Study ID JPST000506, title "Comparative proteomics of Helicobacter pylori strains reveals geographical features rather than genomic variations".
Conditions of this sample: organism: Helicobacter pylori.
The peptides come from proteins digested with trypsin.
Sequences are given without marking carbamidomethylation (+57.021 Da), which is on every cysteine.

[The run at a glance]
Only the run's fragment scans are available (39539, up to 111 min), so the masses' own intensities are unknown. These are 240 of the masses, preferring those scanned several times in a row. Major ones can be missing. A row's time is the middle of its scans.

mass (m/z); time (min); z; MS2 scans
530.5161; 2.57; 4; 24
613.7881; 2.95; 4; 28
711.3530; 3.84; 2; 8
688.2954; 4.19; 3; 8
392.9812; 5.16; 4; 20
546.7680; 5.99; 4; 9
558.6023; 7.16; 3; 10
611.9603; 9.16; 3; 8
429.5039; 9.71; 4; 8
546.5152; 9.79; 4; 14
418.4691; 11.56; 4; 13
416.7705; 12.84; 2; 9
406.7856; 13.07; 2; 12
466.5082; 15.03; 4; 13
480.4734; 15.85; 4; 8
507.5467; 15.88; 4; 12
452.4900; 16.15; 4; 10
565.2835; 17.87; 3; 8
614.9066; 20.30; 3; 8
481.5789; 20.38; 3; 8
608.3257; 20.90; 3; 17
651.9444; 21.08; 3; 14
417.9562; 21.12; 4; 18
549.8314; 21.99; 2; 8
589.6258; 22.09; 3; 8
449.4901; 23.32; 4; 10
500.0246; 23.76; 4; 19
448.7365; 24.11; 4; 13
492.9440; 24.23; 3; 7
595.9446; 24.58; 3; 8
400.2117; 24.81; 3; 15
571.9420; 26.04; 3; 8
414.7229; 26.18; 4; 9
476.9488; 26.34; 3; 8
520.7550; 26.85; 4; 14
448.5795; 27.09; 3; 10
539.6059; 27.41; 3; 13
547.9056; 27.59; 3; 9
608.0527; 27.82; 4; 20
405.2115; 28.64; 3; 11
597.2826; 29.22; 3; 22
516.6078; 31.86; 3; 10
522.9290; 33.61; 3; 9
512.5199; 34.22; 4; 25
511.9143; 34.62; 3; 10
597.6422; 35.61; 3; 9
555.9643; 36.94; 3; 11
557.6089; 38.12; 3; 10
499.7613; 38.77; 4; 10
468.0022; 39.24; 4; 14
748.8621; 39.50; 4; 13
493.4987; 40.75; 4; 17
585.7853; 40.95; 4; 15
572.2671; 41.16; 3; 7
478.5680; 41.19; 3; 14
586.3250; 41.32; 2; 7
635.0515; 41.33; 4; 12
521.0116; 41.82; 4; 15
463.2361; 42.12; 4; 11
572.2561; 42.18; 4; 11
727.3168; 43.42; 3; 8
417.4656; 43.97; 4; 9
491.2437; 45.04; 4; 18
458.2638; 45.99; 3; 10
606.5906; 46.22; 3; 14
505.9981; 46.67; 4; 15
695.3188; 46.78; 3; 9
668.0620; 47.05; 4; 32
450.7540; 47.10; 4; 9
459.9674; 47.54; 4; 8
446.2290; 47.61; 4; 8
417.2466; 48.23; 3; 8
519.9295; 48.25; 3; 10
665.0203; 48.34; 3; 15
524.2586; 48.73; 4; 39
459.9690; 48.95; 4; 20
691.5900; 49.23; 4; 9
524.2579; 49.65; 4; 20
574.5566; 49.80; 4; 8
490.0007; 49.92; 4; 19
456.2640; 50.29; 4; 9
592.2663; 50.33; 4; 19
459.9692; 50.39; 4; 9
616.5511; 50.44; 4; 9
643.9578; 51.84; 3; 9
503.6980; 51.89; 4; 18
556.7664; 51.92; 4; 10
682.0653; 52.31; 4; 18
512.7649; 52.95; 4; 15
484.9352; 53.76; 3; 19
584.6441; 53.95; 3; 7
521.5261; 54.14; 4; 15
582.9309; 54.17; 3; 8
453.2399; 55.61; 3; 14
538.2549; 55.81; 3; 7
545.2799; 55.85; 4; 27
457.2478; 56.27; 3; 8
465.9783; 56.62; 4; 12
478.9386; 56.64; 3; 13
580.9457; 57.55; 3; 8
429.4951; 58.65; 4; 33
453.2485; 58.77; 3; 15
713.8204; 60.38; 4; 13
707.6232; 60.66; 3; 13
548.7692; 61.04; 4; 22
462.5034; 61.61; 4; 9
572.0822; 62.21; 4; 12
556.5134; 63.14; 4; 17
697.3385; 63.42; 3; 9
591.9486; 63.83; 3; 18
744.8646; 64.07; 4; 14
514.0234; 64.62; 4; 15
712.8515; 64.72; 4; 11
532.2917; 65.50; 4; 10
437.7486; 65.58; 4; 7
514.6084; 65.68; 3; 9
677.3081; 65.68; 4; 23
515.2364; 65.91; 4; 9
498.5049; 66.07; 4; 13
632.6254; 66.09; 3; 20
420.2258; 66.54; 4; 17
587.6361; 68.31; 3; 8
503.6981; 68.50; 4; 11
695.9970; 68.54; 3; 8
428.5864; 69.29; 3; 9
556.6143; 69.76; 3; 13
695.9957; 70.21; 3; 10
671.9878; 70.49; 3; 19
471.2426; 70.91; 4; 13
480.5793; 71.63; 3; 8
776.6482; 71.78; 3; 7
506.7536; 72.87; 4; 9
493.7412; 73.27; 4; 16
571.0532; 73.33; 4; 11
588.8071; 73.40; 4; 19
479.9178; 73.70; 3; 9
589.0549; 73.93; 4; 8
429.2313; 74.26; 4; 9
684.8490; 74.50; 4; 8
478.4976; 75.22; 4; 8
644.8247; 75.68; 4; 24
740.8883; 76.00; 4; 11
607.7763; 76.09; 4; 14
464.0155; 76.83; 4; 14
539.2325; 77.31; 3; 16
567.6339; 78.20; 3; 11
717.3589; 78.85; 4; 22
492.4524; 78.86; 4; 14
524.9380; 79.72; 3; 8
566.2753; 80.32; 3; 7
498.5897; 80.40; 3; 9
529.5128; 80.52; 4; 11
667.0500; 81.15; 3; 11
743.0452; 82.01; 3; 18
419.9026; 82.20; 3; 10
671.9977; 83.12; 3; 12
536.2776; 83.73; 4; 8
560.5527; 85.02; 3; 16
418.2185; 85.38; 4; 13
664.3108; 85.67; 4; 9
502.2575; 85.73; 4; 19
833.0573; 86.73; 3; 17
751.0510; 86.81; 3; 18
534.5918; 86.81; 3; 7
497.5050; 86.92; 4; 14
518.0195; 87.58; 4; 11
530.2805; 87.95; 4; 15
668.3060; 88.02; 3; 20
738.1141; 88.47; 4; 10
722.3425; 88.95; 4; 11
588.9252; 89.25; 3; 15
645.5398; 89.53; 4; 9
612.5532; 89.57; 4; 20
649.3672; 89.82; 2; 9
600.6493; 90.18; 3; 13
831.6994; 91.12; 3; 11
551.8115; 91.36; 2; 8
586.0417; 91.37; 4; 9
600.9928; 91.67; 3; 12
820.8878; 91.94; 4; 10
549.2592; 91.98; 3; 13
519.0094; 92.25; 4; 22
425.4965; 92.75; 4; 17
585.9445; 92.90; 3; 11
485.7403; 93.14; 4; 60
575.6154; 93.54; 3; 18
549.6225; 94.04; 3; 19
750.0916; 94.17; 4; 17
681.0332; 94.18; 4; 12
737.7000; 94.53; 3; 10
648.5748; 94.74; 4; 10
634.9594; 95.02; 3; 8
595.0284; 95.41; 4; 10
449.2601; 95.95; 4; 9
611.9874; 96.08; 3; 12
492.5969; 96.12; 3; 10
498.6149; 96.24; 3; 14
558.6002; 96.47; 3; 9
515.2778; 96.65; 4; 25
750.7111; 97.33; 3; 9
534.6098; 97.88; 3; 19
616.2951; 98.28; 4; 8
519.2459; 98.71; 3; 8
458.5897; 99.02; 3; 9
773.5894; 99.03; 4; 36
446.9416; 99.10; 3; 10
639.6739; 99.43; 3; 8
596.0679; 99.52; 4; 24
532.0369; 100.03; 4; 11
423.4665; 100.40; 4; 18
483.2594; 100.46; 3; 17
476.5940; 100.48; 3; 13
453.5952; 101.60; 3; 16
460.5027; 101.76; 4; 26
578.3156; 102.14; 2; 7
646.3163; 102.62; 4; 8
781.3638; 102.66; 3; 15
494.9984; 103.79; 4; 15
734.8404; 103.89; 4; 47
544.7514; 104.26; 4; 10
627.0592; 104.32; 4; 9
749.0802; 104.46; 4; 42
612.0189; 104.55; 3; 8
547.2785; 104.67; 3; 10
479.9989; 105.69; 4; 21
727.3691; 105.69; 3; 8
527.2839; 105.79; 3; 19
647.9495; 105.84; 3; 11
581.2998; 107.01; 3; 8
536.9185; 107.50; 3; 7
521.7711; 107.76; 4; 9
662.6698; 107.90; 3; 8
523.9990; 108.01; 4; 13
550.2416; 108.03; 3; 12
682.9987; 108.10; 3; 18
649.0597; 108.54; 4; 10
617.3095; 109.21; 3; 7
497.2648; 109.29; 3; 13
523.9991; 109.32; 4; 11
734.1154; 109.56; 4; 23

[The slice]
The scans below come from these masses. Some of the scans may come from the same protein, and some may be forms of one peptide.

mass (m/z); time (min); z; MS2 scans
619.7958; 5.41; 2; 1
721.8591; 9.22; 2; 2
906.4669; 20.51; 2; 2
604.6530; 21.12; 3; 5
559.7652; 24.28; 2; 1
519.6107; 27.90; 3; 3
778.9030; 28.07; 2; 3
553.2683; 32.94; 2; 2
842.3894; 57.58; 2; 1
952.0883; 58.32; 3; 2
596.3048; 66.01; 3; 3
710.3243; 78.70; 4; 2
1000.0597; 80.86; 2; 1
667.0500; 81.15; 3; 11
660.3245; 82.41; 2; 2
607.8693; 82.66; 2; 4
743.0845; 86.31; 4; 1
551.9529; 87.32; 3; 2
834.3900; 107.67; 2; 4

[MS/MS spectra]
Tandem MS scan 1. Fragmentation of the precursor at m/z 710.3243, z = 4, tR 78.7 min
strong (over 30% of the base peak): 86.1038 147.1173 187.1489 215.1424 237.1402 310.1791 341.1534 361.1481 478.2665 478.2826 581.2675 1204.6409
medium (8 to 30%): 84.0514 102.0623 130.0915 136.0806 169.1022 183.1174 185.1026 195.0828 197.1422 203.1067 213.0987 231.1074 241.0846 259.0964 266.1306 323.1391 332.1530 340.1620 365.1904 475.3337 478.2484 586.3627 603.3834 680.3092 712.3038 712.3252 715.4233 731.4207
Best candidate: VHQSEMENYNIGQASIEEVSDPAYK
Chance of being right: 0.90
Source protein: Cell division protein FtsZ (ftsZ, A0A377RUK0)
Marked peaks:
* 147.1173 = y1+
* 310.1791 = y2+
* 478.2665 = y4+
* 680.3092 = y6+
* 237.1402 = b2+
* 365.1904 = b3+
* 581.2675 = b5+
* 712.3038 = b6+
* 332.1530 = y6-NH3++

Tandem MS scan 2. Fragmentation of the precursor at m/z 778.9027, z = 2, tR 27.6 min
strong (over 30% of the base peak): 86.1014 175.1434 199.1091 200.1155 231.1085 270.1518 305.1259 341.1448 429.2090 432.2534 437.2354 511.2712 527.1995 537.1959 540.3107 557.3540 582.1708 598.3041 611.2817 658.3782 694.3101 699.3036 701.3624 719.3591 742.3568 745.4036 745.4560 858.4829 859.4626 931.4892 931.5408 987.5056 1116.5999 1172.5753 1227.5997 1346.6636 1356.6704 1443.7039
Best candidate: IPTEEELSTPTAIR
Chance of being right: 0.99
Source protein: Cell division protein FtsZ (ftsZ, A0A377RUK0)
Marked peaks:
* 658.3782 = y6+
* 745.4036 = y7+
* 858.4829 = y8+
* 987.5056 = y9+
* 1116.5999 = y10+
* 1346.6636 = y12+
* 1443.7039 = y13+
* 699.3036 = b6+
* 540.3107 = y5-NH3+
* 1227.5997 = y11-H2O+

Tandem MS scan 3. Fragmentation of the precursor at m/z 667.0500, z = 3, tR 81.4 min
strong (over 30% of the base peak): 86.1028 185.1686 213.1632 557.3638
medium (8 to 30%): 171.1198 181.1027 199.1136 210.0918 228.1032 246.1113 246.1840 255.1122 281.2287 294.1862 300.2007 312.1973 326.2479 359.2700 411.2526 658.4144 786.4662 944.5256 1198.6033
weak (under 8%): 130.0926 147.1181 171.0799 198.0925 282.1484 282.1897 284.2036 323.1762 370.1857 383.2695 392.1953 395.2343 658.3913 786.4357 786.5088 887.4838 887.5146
Best candidate: LVIVSTGLGGGTGTGATPTIVK
Chance of being right: 0.90
Source protein: Cell division protein FtsZ (ftsZ, A0A377RUK0)
Marked peaks:
* 147.1181 = y1+
* 246.1840 = y2+
* 359.2700 = y3+
* 557.3638 = y5+
* 658.4144 = y6+
* 786.4662 = y8+
* 887.5146 = y9+
* 944.5256 = y10+
* 213.1632 = b2+
* 326.2479 = b3+
* 1198.6033 = y14-H2O+
* 185.1686 = a2+
* 228.1032 = internal-STG-H2O
* 246.1113 = internal-STG
* 294.1862 = internal-PTI-H2O
* 312.1973 = internal-PTI

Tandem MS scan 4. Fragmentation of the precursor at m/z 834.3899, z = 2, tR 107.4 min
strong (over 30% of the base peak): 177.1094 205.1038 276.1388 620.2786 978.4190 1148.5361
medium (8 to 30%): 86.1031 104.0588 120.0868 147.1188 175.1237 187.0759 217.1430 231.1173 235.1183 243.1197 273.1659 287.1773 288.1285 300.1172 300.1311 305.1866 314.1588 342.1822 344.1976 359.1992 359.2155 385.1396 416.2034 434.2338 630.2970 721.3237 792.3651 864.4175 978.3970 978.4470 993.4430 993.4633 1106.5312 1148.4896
Best candidate: GFALMGIGEATGEESAK
Chance of being right: 0.99
Source protein: Cell division protein FtsZ (ftsZ, A0A377RUK0)
Marked peaks:
* 147.1188 = y1+
* 305.1866 = y3+
* 434.2338 = y4+
* 620.2786 = y6+
* 721.3237 = y7+
* 792.3651 = y8+
* 978.4470 = y10+
* 1148.5361 = y12+
* 205.1038 = b2+
* 276.1388 = b3+
* 287.1773 = y3-H2O+
* 416.2034 = y4-H2O+
* 177.1094 = a2+
* 187.0759 = internal-GE

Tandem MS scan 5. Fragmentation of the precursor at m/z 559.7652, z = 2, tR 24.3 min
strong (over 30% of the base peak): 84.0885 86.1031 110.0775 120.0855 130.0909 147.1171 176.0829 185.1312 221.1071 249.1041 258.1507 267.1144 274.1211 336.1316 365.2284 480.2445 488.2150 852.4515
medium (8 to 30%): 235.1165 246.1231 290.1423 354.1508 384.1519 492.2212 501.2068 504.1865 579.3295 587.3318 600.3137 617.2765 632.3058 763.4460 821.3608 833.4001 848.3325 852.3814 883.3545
Best candidate: EHSWVDFAK
Chance of being right: 0.99
Source protein: Phosphatidylcholine 1-acylhydrolase (BB432_04605, A0AAX0RHM9)
Marked peaks:
* 147.1171 = y1+
* 365.2284 = y3+
* 579.3295 = y5+
* 852.4515 = y7+
* 267.1144 = b2+
* 354.1508 = b3+
* 130.0909 = y1-NH3+
* 249.1041 = b2-H2O+
* 120.0855 = imm F

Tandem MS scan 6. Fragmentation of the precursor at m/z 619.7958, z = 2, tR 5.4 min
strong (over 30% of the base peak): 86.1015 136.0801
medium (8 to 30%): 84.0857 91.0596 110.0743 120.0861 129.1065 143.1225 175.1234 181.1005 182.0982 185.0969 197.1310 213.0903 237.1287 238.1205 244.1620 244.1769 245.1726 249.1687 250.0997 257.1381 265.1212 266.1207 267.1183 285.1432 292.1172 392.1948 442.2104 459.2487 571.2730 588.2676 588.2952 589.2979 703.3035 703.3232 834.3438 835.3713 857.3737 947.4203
Best candidate: GAYLMDEHFR
Chance of being right: 0.90
Source protein: Glucose-6-phosphate isomerase (pgi, Q9ZK49)
Marked peaks:
* 175.1234 = y1+
* 459.2487 = y3+
* 588.2952 = y4+
* 703.3232 = y5+
* 834.3438 = y6+
* 947.4203 = y7+
* 442.2104 = y3-NH3+
* 571.2730 = y4-NH3+
* 110.0743 = imm H

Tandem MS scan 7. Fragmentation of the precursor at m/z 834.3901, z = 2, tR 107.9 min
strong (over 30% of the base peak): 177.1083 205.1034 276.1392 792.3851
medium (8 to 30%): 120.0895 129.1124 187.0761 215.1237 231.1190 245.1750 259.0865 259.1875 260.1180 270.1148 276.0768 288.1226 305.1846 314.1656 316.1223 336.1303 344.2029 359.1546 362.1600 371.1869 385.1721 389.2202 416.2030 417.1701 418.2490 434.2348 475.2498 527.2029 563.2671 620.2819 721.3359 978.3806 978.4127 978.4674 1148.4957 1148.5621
Same precursor as scan 4. Recurring here: that scan's b2+, b3+, y3+, y4+, y6+ and y7+.
Best candidate: GFALMGIGEATGEESAK
Chance of being right: 0.99
Source protein: Cell division protein FtsZ (ftsZ, A0A377RUK0)
Marked peaks:
* 305.1846 = y3+
* 434.2348 = y4+
* 563.2671 = y5+
* 620.2819 = y6+
* 721.3359 = y7+
* 792.3851 = y8+
* 978.4127 = y10+
* 1148.5621 = y12+
* 205.1034 = b2+
* 276.1392 = b3+
* 389.2202 = b4+
* 416.2030 = y4-H2O+
* 177.1083 = a2+
* 187.0761 = internal-GE
* 270.1148 = internal-TGE-H2O
* 288.1226 = internal-TGE
* 316.1223 = internal-GEE
* 359.1546 = internal-GEAT
* 417.1701 = internal-TGEE

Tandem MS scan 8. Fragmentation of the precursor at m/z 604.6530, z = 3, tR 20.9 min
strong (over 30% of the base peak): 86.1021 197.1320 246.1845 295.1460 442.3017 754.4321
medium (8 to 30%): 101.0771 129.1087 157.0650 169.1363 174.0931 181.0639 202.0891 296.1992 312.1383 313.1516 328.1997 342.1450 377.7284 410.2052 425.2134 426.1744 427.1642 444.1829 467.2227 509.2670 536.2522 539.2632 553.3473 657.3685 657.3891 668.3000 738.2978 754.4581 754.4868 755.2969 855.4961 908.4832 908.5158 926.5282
Best candidate: NSGGAGLESIATPSQPVVK
Chance of being right: 0.90
Source protein: Cell division protein FtsZ (ftsZ, A0A377RUK0)
Marked peaks:
* 246.1845 = y2+
* 442.3017 = y4+
* 657.3891 = y6+
* 754.4581 = y7+
* 377.7284 = y7++
* 855.4961 = y8+
* 926.5282 = y9+
* 202.0891 = b2+
* 444.1829 = b6+
* 553.3473 = y5-NH3+
* 908.5158 = y9-H2O+
* 426.1744 = b6-H2O+
* 427.1642 = b6-NH3+
* 539.2632 = b7-H2O+
* 668.3000 = b8-H2O+
* 174.0931 = a2+
* 169.1363 = internal-PV-CO
* 197.1320 = internal-PV
* 295.1460 = internal-PSQ-H2O
* 296.1992 = internal-PVV
* 313.1516 = internal-PSQ
* 410.2052 = internal-PSQP
* 509.2670 = internal-PSQPV

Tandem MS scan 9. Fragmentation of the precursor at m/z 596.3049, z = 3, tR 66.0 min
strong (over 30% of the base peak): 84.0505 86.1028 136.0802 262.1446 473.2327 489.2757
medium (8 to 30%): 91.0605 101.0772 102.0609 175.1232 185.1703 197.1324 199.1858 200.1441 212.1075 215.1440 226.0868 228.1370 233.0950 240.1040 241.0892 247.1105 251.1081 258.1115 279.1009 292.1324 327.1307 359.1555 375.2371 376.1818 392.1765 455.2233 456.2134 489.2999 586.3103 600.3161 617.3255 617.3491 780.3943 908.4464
Best candidate: ELEQSSDSILVIPNDK
Chance of being right: 0.90
Source protein: Cell division protein FtsZ (ftsZ, A0A377RUK0)
Marked peaks:
* 262.1446 = y2+
* 376.1818 = y3+
* 473.2327 = y4+
* 586.3103 = y5+
* 359.1555 = y3-NH3+
* 455.2233 = y4-H2O+
* 456.2134 = y4-NH3+
* 215.1440 = a2+
* 327.1307 = internal-PND
Looks chimeric with: YDILNEEQYQNISR (3+), giving b2+ 279.1009, y3+ 375.2371, b3+ 392.1765, y4+ 489.2757, y6+ 780.3943, y7+ 908.4464

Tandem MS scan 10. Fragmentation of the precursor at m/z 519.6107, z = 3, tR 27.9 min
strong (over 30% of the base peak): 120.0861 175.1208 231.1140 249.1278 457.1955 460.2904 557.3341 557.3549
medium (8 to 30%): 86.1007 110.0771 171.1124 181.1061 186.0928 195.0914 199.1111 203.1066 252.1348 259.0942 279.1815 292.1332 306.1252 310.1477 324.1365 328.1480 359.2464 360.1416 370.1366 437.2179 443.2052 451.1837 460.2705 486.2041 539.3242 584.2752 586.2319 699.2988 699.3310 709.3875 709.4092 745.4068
Best candidate: IPTEEELSTPTAIR
Chance of being right: 0.90
Source protein: Cell division protein FtsZ (ftsZ, A0A377RUK0)
Marked peaks:
* 175.1208 = y1+
* 359.2464 = y3+
* 460.2904 = y4+
* 557.3341 = y5+
* 279.1815 = y5++
* 745.4068 = y7+
* 699.3310 = b6+
* 539.3242 = y5-H2O+
* 86.1007 = a1+
* 310.1477 = internal-PTE-H2O
* 328.1480 = internal-PTE
* 360.1416 = internal-TEE
* 457.1955 = internal-PTEE

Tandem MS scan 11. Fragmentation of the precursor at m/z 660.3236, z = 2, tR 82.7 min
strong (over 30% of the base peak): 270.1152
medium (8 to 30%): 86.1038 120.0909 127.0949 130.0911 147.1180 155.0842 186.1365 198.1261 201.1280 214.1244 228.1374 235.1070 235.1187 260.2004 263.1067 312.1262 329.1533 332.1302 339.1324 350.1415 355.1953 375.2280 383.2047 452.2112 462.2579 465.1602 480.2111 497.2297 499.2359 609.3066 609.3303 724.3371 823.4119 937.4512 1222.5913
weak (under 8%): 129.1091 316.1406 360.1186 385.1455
Best candidate: PGDINVDFSDLK
Chance of being right: 0.99
Source protein: Cell division protein FtsZ (ftsZ, A0A377RUK0)
Marked peaks:
* 147.1180 = y1+
* 260.2004 = y2+
* 375.2280 = y3+
* 462.2579 = y4+
* 609.3303 = y5+
* 724.3371 = y6+
* 823.4119 = y7+
* 937.4512 = y8+
* 1222.5913 = y11+
* 155.0842 = b2+
* 270.1152 = b3+
* 383.2047 = b4+
* 497.2297 = b5+
* 130.0911 = y1-NH3+
* 480.2111 = b5-NH3+
* 355.1953 = a4+
* 214.1244 = internal-NV
* 228.1374 = internal-IN
* 235.1070 = internal-FS
* 263.1067 = internal-DF
* 329.1533 = internal-NVD
* 332.1302 = internal-DFS-H2O
* 350.1415 = internal-DFS
* 465.1602 = internal-DFSD

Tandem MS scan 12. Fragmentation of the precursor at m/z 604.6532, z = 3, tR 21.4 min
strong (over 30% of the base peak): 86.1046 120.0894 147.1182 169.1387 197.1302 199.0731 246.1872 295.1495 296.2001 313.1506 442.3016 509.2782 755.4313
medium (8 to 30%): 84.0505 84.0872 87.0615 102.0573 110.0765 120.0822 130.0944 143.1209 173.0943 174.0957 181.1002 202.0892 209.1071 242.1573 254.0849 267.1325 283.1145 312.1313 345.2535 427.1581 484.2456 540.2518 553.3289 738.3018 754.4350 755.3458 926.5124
Same precursor as scan 8. The peaks in common include that scan's b2+, y2+, y4+ and y9+.
Best candidate: NSGGAGLESIATPSQPVVK
Chance of being right: 0.90
Source protein: Cell division protein FtsZ (ftsZ, A0A377RUK0)
Marked peaks:
* 147.1182 = y1+
* 246.1872 = y2+
* 345.2535 = y3+
* 442.3016 = y4+
* 754.4350 = y7+
* 926.5124 = y9+
* 202.0892 = b2+
* 553.3289 = y5-NH3+
* 427.1581 = b6-NH3+
* 540.2518 = b7-NH3+
* 755.3458 = b9-H2O+
* 174.0957 = a2+
* 242.1573 = internal-AGL
* 296.2001 = internal-PVV
* 313.1506 = internal-PSQ
* 509.2782 = internal-PSQPV
* 102.0573 = imm E

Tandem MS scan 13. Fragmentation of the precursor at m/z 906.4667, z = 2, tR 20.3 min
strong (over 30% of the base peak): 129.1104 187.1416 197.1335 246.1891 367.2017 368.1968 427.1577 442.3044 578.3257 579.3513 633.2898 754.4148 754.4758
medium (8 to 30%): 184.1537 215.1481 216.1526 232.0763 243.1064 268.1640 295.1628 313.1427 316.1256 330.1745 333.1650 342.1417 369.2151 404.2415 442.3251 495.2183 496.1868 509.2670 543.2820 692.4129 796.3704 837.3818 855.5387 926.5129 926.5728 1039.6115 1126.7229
The same neutral mass as scan 8, in a different charge state. Shared peaks include scan 8's y2+, y4+, y7+ and y9+.
Best candidate: NSGGAGLESIATPSQPVVK
Chance of being right: 0.90
Source protein: Cell division protein FtsZ (ftsZ, A0A377RUK0)
Marked peaks:
* 246.1891 = y2+
* 442.3044 = y4+
* 754.4758 = y7+
* 926.5129 = y9+
* 1039.6115 = y10+
* 316.1256 = b4+
* 427.1577 = b6-NH3+

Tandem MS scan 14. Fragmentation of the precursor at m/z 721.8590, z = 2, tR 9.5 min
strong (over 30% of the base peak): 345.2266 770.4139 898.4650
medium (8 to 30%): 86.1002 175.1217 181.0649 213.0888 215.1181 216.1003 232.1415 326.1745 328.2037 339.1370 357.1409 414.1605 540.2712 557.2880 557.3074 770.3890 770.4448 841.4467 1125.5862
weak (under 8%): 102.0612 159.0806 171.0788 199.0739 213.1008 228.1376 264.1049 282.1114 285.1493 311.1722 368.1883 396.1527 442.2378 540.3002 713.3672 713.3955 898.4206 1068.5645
Best candidate: ESTGGLGAGGVPDIGR
Chance of being right: 0.99
Source protein: Cell division protein FtsZ (ftsZ, A0A377RUK0)
Marked peaks:
* 175.1217 = y1+
* 232.1415 = y2+
* 345.2266 = y3+
* 557.3074 = y5+
* 713.3955 = y7+
* 770.4139 = y8+
* 841.4467 = y9+
* 898.4650 = y10+
* 1068.5645 = y12+
* 1125.5862 = y13+
* 215.1181 = y2-NH3+
* 328.2037 = y3-NH3+
* 442.2378 = y4-H2O+
* 540.2712 = y5-NH3+
* 199.0739 = b2-H2O+
* 357.1409 = b4-H2O+
* 414.1605 = b5-H2O+
* 713.3672 = prec-NH3++
* 213.0888 = internal-PD
* 216.1003 = internal-TGG
* 228.1376 = internal-GGL
* 311.1722 = internal-GGVP
* 326.1745 = internal-PDI

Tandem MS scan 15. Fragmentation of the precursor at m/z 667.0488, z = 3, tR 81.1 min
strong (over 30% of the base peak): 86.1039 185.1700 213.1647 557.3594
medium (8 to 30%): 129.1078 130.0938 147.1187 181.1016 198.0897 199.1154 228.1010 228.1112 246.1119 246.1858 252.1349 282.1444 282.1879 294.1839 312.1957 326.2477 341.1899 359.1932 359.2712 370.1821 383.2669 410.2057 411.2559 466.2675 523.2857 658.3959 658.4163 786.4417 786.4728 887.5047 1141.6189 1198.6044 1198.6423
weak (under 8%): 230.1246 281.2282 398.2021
Same precursor as scan 3 and at about the same time. Shared peaks include that scan's b2+, b3+, y2+, y3+, y5+, y6+, y8+ and y9+.
Best candidate: LVIVSTGLGGGTGTGATPTIVK
Chance of being right: 0.90
Source protein: Cell division protein FtsZ (ftsZ, A0A377RUK0)
Marked peaks:
* 246.1858 = y2+
* 359.2712 = y3+
* 557.3594 = y5+
* 658.4163 = y6+
* 786.4728 = y8+
* 887.5047 = y9+
* 523.2857 = y11++
* 213.1647 = b2+
* 326.2477 = b3+
* 1141.6189 = y13-H2O+
* 1198.6423 = y14-H2O+
* 185.1700 = a2+
* 228.1010 = internal-STG-H2O
* 246.1119 = internal-STG
* 294.1839 = internal-PTI-H2O
* 312.1957 = internal-PTI
* 359.1932 = internal-STGL
* 411.2559 = internal-PTIV

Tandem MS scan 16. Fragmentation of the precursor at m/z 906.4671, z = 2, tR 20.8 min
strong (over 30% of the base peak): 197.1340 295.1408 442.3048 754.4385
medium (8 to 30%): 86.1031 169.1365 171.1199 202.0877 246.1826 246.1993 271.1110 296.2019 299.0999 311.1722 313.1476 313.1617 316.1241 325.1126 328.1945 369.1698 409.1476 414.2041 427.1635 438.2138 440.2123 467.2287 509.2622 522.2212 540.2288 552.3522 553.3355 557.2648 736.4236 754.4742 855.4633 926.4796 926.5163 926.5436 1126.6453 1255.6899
The same precursor as scan 13. Shared peaks include scan 13's b4+, y2+ and y4+.
Best candidate: NSGGAGLESIATPSQPVVK
Chance of being right: 0.99
Source protein: Cell division protein FtsZ (ftsZ, A0A377RUK0)
Marked peaks:
* 246.1826 = y2+
* 442.3048 = y4+
* 754.4385 = y7+
* 855.4633 = y8+
* 926.5436 = y9+
* 1126.6453 = y11+
* 1255.6899 = y12+
* 202.0877 = b2+
* 316.1241 = b4+
* 557.2648 = b7+
* 553.3355 = y5-NH3+
* 736.4236 = y7-H2O+
* 299.0999 = b4-NH3+
* 427.1635 = b6-NH3+
* 540.2288 = b7-NH3+
* 295.1408 = internal-PSQ-H2O
* 296.2019 = internal-PVV
* 313.1476 = internal-PSQ
* 414.2041 = internal-TPSQ

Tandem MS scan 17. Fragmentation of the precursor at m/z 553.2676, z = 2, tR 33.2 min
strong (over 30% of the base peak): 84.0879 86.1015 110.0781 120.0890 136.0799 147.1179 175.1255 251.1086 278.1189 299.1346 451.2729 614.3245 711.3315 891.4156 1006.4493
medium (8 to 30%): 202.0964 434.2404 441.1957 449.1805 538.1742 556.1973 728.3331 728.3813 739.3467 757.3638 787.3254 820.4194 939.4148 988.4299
Best candidate: VDYNYYLR
Chance of being right: 0.99
Source protein: Phosphatidylcholine 1-acylhydrolase (BB432_04605, A0AAX0RHM9)
Marked peaks:
* 175.1255 = y1+
* 451.2729 = y3+
* 614.3245 = y4+
* 728.3813 = y5+
* 891.4156 = y6+
* 1006.4493 = y7+
* 434.2404 = y3-NH3+
* 711.3315 = y5-NH3+
* 988.4299 = y7-H2O+
* 556.1973 = internal-DYNY

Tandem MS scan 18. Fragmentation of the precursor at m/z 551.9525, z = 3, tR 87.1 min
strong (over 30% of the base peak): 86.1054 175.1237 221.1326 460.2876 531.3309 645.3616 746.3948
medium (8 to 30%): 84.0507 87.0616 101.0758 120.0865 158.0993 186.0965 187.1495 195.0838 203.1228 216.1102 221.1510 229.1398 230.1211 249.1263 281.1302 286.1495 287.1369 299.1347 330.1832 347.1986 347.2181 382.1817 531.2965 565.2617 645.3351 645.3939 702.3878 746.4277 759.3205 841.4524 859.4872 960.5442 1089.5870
Best candidate: TFSTQETLTNALTAR
Chance of being right: 0.99
Source protein: Glucose-6-phosphate isomerase (pgi, Q9ZK49)
Marked peaks:
* 175.1237 = y1+
* 347.1986 = y3+
* 460.2876 = y4+
* 531.3309 = y5+
* 645.3616 = y6+
* 746.4277 = y7+
* 859.4872 = y8+
* 960.5442 = y9+
* 1089.5870 = y10+
* 249.1263 = b2+
* 565.2617 = b5+
* 330.1832 = y3-NH3+
* 221.1326 = a2+
* 287.1369 = internal-TNA

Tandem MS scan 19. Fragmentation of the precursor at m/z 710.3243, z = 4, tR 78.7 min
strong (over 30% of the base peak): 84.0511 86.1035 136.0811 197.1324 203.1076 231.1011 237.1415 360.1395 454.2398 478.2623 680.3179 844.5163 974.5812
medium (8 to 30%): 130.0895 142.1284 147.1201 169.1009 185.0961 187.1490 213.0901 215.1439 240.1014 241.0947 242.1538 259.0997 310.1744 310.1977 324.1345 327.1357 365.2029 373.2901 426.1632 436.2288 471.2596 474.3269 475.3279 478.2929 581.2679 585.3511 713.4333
Same precursor as scan 1 and at about the same time. Recurring here: that scan's b2+, b5+, y2+, y4+ and y6+.
Best candidate: VHQSEMENYNIGQASIEEVSDPAYK
Chance of being right: 0.90
Source protein: Cell division protein FtsZ (ftsZ, A0A377RUK0)
Marked peaks:
* 310.1744 = y2+
* 478.2623 = y4+
* 680.3179 = y6+
* 237.1415 = b2+
* 365.2029 = b3+
* 581.2679 = b5+
* 130.0895 = y1-NH3+

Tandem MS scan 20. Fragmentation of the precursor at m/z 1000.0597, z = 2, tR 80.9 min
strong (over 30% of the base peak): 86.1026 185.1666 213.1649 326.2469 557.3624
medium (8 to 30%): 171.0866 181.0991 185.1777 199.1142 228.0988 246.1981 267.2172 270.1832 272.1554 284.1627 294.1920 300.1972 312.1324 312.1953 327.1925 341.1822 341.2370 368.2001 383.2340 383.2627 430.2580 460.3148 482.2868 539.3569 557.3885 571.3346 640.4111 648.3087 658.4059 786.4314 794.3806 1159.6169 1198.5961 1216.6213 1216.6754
Same neutral mass as scan 15, at another charge and at about the same time. Recurring here: that scan's b2+, b3+, y5+ and y6+.
Best candidate: LVIVSTGLGGGTGTGATPTIVK
Chance of being right: 0.90
Source protein: Cell division protein FtsZ (ftsZ, A0A377RUK0)
Marked peaks:
* 460.3148 = y4+
* 557.3624 = y5+
* 658.4059 = y6+
* 1159.6169 = y13+
* 1216.6754 = y14+
* 213.1649 = b2+
* 326.2469 = b3+
* 539.3569 = y5-H2O+
* 640.4111 = y6-H2O+
* 571.3346 = y13-H2O++
* 1198.5961 = y14-H2O+
* 185.1666 = a2+
* 300.1972 = internal-IVS
* 312.1953 = internal-PTI

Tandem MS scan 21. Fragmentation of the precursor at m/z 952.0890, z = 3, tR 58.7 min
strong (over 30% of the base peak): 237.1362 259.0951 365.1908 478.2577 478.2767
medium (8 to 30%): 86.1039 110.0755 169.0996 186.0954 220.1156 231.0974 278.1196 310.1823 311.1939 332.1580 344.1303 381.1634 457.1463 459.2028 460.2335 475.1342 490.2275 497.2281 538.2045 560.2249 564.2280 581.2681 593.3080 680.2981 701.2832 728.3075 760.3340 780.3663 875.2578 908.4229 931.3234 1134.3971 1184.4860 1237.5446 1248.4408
Relative to scan 1, this peptide measures about 15.98 Da heavier. Recurring here: that scan's b2+, b3+, b5+, y2+, y4+ and y6+.
Best candidate: VHQSEM[Oxidation]ENYNIGQASIEEVSDPAYK
Chance of being right: 0.90
Source protein: Cell division protein FtsZ (ftsZ, A0A377RUK0)
Marked peaks:
* 310.1823 = y2+
* 478.2577 = y4+
* 593.3080 = y5+
* 680.2981 = y6+
* 908.4229 = y8+
* 237.1362 = b2+
* 365.1908 = b3+
* 581.2681 = b5+
* 728.3075 = b6+
* 1237.5446 = b22++
* 332.1580 = y6-NH3++
* 564.2280 = b5-NH3+
* 1184.4860 = b10-CH4SO+
* 701.2832 = b12-NH3++
* 459.2028 = internal-SIEE

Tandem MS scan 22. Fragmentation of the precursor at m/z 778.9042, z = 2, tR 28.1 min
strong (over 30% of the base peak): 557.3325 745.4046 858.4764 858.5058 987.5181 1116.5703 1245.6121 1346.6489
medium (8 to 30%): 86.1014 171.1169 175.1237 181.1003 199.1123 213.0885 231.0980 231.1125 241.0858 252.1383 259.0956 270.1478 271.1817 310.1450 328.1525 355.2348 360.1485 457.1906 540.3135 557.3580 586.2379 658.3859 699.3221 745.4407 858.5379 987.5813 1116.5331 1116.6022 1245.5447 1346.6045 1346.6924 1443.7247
Same precursor as scan 2. Shared peaks include that scan's y6+, y7+, y9+, y10+, y12+ and y13+.
Best candidate: IPTEEELSTPTAIR
Chance of being right: 0.99
Source protein: Cell division protein FtsZ (ftsZ, A0A377RUK0)
Marked peaks:
* 175.1237 = y1+
* 557.3325 = y5+
* 658.3859 = y6+
* 745.4046 = y7+
* 858.5058 = y8+
* 987.5181 = y9+
* 1116.6022 = y10+
* 1245.6121 = y11+
* 1346.6924 = y12+
* 1443.7247 = y13+
* 699.3221 = b6+
* 271.1817 = y2-NH3+
* 540.3135 = y5-NH3+
* 213.0885 = internal-TE-H2O
* 231.0980 = internal-TE
* 241.0858 = internal-EE-H2O
* 252.1383 = internal-PTA-H2O
* 259.0956 = internal-EE
* 270.1478 = internal-PTA
* 328.1525 = internal-PTE
* 457.1906 = internal-PTEE
* 586.2379 = internal-PTEEE

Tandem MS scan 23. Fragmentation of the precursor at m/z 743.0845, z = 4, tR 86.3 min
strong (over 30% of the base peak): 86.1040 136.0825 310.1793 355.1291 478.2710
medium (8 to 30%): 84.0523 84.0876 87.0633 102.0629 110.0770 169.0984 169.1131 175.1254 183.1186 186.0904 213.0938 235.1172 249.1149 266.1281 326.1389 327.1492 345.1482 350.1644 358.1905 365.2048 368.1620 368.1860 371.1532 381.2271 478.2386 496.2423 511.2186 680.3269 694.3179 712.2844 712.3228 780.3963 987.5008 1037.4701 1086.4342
Relative to scan 1, the neutral mass is about 131.04 Da heavier. The peaks in common include that scan's y2+ and y4+. Moved by the same mass: scan 1's b2+ to 368.1860 (b3+ here), b3+ to 496.2423 (b4+ here), b5+ to 712.3228 (b6+ here).
Best candidate: MVHQSEMENYNIGQASIEEVSDPAYK
Chance of being right: 0.90
Source protein: Cell division protein FtsZ (ftsZ, A0A377RUK0)
Marked peaks:
* 310.1793 = y2+
* 381.2271 = y3+
* 478.2710 = y4+
* 680.3269 = y6+
* 1037.4701 = y9+
* 368.1860 = b3+
* 496.2423 = b4+
* 712.3228 = b6+
* 1086.4342 = b9+
* 350.1644 = b3-H2O+
* 478.2386 = b4-H2O+
* 694.3179 = b6-H2O+
* 345.1482 = internal-QSE

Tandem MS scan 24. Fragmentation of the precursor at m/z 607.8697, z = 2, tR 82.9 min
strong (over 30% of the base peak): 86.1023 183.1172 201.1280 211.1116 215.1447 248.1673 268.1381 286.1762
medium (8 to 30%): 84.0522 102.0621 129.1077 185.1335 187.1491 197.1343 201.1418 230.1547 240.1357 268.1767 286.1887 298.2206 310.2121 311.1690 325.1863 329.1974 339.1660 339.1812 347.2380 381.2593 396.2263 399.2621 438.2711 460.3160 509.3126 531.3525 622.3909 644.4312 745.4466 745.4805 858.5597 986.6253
Best candidate: EVGALTIAIVTK
Chance of being right: 0.99
Source protein: Cell division protein FtsZ (ftsZ, A0A377RUK0)
Marked peaks:
* 248.1673 = y2+
* 347.2380 = y3+
* 460.3160 = y4+
* 531.3525 = y5+
* 644.4312 = y6+
* 745.4805 = y7+
* 858.5597 = y8+
* 986.6253 = y10+
* 230.1547 = y2-H2O+
* 211.1116 = b2-H2O+
* 268.1381 = b3-H2O+
* 339.1660 = b4-H2O+
* 201.1280 = a2+
* 286.1762 = internal-ALT
* 399.2621 = internal-ALTI

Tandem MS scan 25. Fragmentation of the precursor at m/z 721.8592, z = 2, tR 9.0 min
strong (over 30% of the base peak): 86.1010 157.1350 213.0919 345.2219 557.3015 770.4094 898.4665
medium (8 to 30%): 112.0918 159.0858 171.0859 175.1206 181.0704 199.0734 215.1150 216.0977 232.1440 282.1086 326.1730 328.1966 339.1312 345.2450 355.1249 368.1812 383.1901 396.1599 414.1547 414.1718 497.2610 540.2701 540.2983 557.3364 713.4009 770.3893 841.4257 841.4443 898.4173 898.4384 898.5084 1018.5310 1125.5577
Same precursor as scan 14. The peaks in common include scan 14's y1+, y3+, y5+, y7+, y8+, y9+ and y10+.
Best candidate: ESTGGLGAGGVPDIGR
Chance of being right: 0.99
Source protein: Cell division protein FtsZ (ftsZ, A0A377RUK0)
Marked peaks:
* 175.1206 = y1+
* 345.2219 = y3+
* 557.3015 = y5+
* 713.4009 = y7+
* 770.4094 = y8+
* 841.4443 = y9+
* 898.4665 = y10+
* 215.1150 = y2-NH3+
* 328.1966 = y3-NH3+
* 540.2701 = y5-NH3+
* 199.0734 = b2-H2O+
* 414.1547 = b5-H2O+
* 216.0977 = internal-TGG
* 326.1730 = internal-PDI
* 383.1901 = internal-PDIG

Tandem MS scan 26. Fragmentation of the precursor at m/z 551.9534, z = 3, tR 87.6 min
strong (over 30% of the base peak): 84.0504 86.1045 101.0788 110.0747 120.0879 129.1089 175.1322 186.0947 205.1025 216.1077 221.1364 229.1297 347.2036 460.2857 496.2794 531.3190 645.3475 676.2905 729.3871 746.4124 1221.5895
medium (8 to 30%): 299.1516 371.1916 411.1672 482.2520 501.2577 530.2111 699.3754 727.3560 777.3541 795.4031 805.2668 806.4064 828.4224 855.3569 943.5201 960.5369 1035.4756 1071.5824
Same precursor as scan 18. The peaks in common include scan 18's y3+, y4+, y5+, y7+ and y9+.
Best candidate: TFSTQETLTNALTAR
Chance of being right: 0.90
Source protein: Glucose-6-phosphate isomerase (pgi, Q9ZK49)
Marked peaks:
* 347.2036 = y3+
* 460.2857 = y4+
* 531.3190 = y5+
* 746.4124 = y7+
* 960.5369 = y9+
* 229.1297 = y2-NH3+
* 729.3871 = y7-NH3+
* 943.5201 = y9-NH3+
* 1071.5824 = y10-H2O+
* 676.2905 = b6-H2O+

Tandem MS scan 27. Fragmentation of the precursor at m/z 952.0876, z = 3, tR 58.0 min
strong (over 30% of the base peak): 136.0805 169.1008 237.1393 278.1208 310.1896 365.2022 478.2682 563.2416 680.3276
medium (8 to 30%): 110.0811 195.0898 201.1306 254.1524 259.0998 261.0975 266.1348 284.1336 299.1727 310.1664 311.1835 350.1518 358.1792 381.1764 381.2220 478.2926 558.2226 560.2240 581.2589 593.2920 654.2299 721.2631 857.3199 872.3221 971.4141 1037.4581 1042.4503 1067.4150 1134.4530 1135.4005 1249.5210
Same precursor as scan 21. The peaks in common include scan 21's b2+, b5+ and y4+.
Best candidate: VHQSEM[Oxidation]ENYNIGQASIEEVSDPAYK
Chance of being right: 0.99
Source protein: Cell division protein FtsZ (ftsZ, A0A377RUK0)
Marked peaks:
* 310.1664 = y2+
* 381.2220 = y3+
* 478.2682 = y4+
* 593.2920 = y5+
* 680.3276 = y6+
* 1037.4581 = y9+
* 237.1393 = b2+
* 365.2022 = b3+
* 581.2589 = b5+
* 857.3199 = b7+
* 971.4141 = b8+
* 1134.4530 = b9+
* 563.2416 = b5-H2O+
* 169.1008 = internal-PA
* 299.1727 = internal-IGQ

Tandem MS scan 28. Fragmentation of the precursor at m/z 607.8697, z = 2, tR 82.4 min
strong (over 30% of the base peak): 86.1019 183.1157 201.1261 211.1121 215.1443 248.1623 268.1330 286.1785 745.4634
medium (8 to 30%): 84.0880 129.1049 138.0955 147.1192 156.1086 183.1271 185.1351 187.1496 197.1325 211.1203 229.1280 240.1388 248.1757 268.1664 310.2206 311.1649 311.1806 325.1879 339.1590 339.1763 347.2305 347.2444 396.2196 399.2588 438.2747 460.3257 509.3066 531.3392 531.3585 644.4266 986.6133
The same precursor as scan 24. Recurring here: scan 24's y2+, y3+, y4+, y5+, y6+, y7+ and y10+.
Best candidate: EVGALTIAIVTK
Chance of being right: 0.99
Source protein: Cell division protein FtsZ (ftsZ, A0A377RUK0)
Marked peaks:
* 248.1623 = y2+
* 347.2305 = y3+
* 460.3257 = y4+
* 531.3585 = y5+
* 644.4266 = y6+
* 745.4634 = y7+
* 986.6133 = y10+
* 129.1049 = y1-H2O+
* 211.1121 = b2-H2O+
* 268.1330 = b3-H2O+
* 339.1590 = b4-H2O+
* 201.1261 = a2+
* 268.1664 = internal-ALT-H2O
* 286.1785 = internal-ALT
* 399.2588 = internal-ALTI

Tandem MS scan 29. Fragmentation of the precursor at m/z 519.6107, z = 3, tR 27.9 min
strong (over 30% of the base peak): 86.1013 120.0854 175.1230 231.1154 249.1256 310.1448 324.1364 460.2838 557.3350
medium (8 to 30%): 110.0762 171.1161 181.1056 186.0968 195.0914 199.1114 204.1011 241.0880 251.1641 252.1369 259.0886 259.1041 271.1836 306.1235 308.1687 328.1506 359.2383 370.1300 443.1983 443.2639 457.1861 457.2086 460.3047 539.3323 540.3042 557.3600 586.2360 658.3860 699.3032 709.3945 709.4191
The same precursor as scan 10 and at about the same time. Recurring here: scan 10's y3+, y4+ and y5+.
Best candidate: IPTEEELSTPTAIR
Chance of being right: 0.90
Source protein: Cell division protein FtsZ (ftsZ, A0A377RUK0)
Marked peaks:
* 359.2383 = y3+
* 460.2838 = y4+
* 557.3350 = y5+
* 658.3860 = y6+
* 699.3032 = b6+
* 443.2639 = y4-NH3+
* 539.3323 = y5-H2O+
* 540.3042 = y5-NH3+
* 328.1506 = internal-PTE
* 457.1861 = internal-PTEE
* 586.2360 = internal-PTEEE

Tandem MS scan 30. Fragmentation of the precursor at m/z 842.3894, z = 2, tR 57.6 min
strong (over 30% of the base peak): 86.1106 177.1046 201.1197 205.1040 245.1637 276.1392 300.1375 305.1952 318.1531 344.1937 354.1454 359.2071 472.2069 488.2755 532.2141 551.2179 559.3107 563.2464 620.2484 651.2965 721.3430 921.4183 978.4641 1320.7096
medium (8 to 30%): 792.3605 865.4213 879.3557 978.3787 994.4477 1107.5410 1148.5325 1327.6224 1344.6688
Relative to scan 7, the neutral mass is about 16.00 Da heavier. Recurring here: scan 7's b2+, b3+ and y7+.
Best candidate: GFALM[Oxidation]GIGEATGEESAK
Chance of being right: 0.99
Source protein: Cell division protein FtsZ (ftsZ, A0A377RUK0)
Marked peaks:
* 305.1952 = y3+
* 563.2464 = y5+
* 721.3430 = y7+
* 792.3605 = y8+
* 921.4183 = y9+
* 978.4641 = y10+
* 1148.5325 = y12+
* 205.1040 = b2+
* 276.1392 = b3+
* 201.1197 = y2-NH3+
* 1344.6688 = y14-CH4SO+
* 177.1046 = a2+
* 318.1531 = internal-LM[Oxidation]G

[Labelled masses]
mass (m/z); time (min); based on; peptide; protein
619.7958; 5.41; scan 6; GAYLMDEHFR; pgi
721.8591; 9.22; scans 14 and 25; ESTGGLGAGGVPDIGR; ftsZ
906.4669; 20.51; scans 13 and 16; NSGGAGLESIATPSQPVVK; ftsZ
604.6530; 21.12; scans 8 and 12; NSGGAGLESIATPSQPVVK; ftsZ
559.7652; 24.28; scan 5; EHSWVDFAK; Phosphatidylcholine 1-acylhydrolase (A0AAX0RHM9)
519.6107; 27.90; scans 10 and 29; IPTEEELSTPTAIR; ftsZ
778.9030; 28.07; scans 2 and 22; IPTEEELSTPTAIR; ftsZ
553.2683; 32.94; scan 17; VDYNYYLR; Phosphatidylcholine 1-acylhydrolase (A0AAX0RHM9)
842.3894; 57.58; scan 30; GFALM[Oxidation]GIGEATGEESAK; ftsZ
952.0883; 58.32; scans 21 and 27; VHQSEM[Oxidation]ENYNIGQASIEEVSDPAYK; ftsZ
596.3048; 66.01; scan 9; ELEQSSDSILVIPNDK; ftsZ
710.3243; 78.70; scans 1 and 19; VHQSEMENYNIGQASIEEVSDPAYK; ftsZ
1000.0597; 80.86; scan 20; LVIVSTGLGGGTGTGATPTIVK; ftsZ
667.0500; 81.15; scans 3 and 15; LVIVSTGLGGGTGTGATPTIVK; ftsZ
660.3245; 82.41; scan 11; PGDINVDFSDLK; ftsZ
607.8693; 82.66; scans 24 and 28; EVGALTIAIVTK; ftsZ
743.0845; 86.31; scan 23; MVHQSEMENYNIGQASIEEVSDPAYK; ftsZ
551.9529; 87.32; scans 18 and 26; TFSTQETLTNALTAR; pgi
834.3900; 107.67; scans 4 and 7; GFALMGIGEATGEESAK; ftsZ

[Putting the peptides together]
- Scans 1, 2, 3, 4, 7, 8, 9, 10, 11, 12, 13, 14, 15, 16, 19, 20, 21, 22, 23, 24, 25, 27, 28, 29 and 30: 10 peptides of Cell division protein FtsZ (ftsZ, A0A377RUK0). These scans cover residues 3-28, 83-98, 117-138, 142-153, 172-187, 223-234, 241-257, 339-357 and 370-383 of its 387 residues.
- Scans 5 and 17: 2 peptides of Phosphatidylcholine 1-acylhydrolase (BB432_04605, A0AAX0RHM9). These scans cover residues 27-34 and 61-69 of its 355 residues.
- Scans 6, 18 and 26: 2 peptides of Glucose-6-phosphate isomerase (pgi, Q9ZK49). These scans cover residues 205-219 and 292-301 of its 545 residues.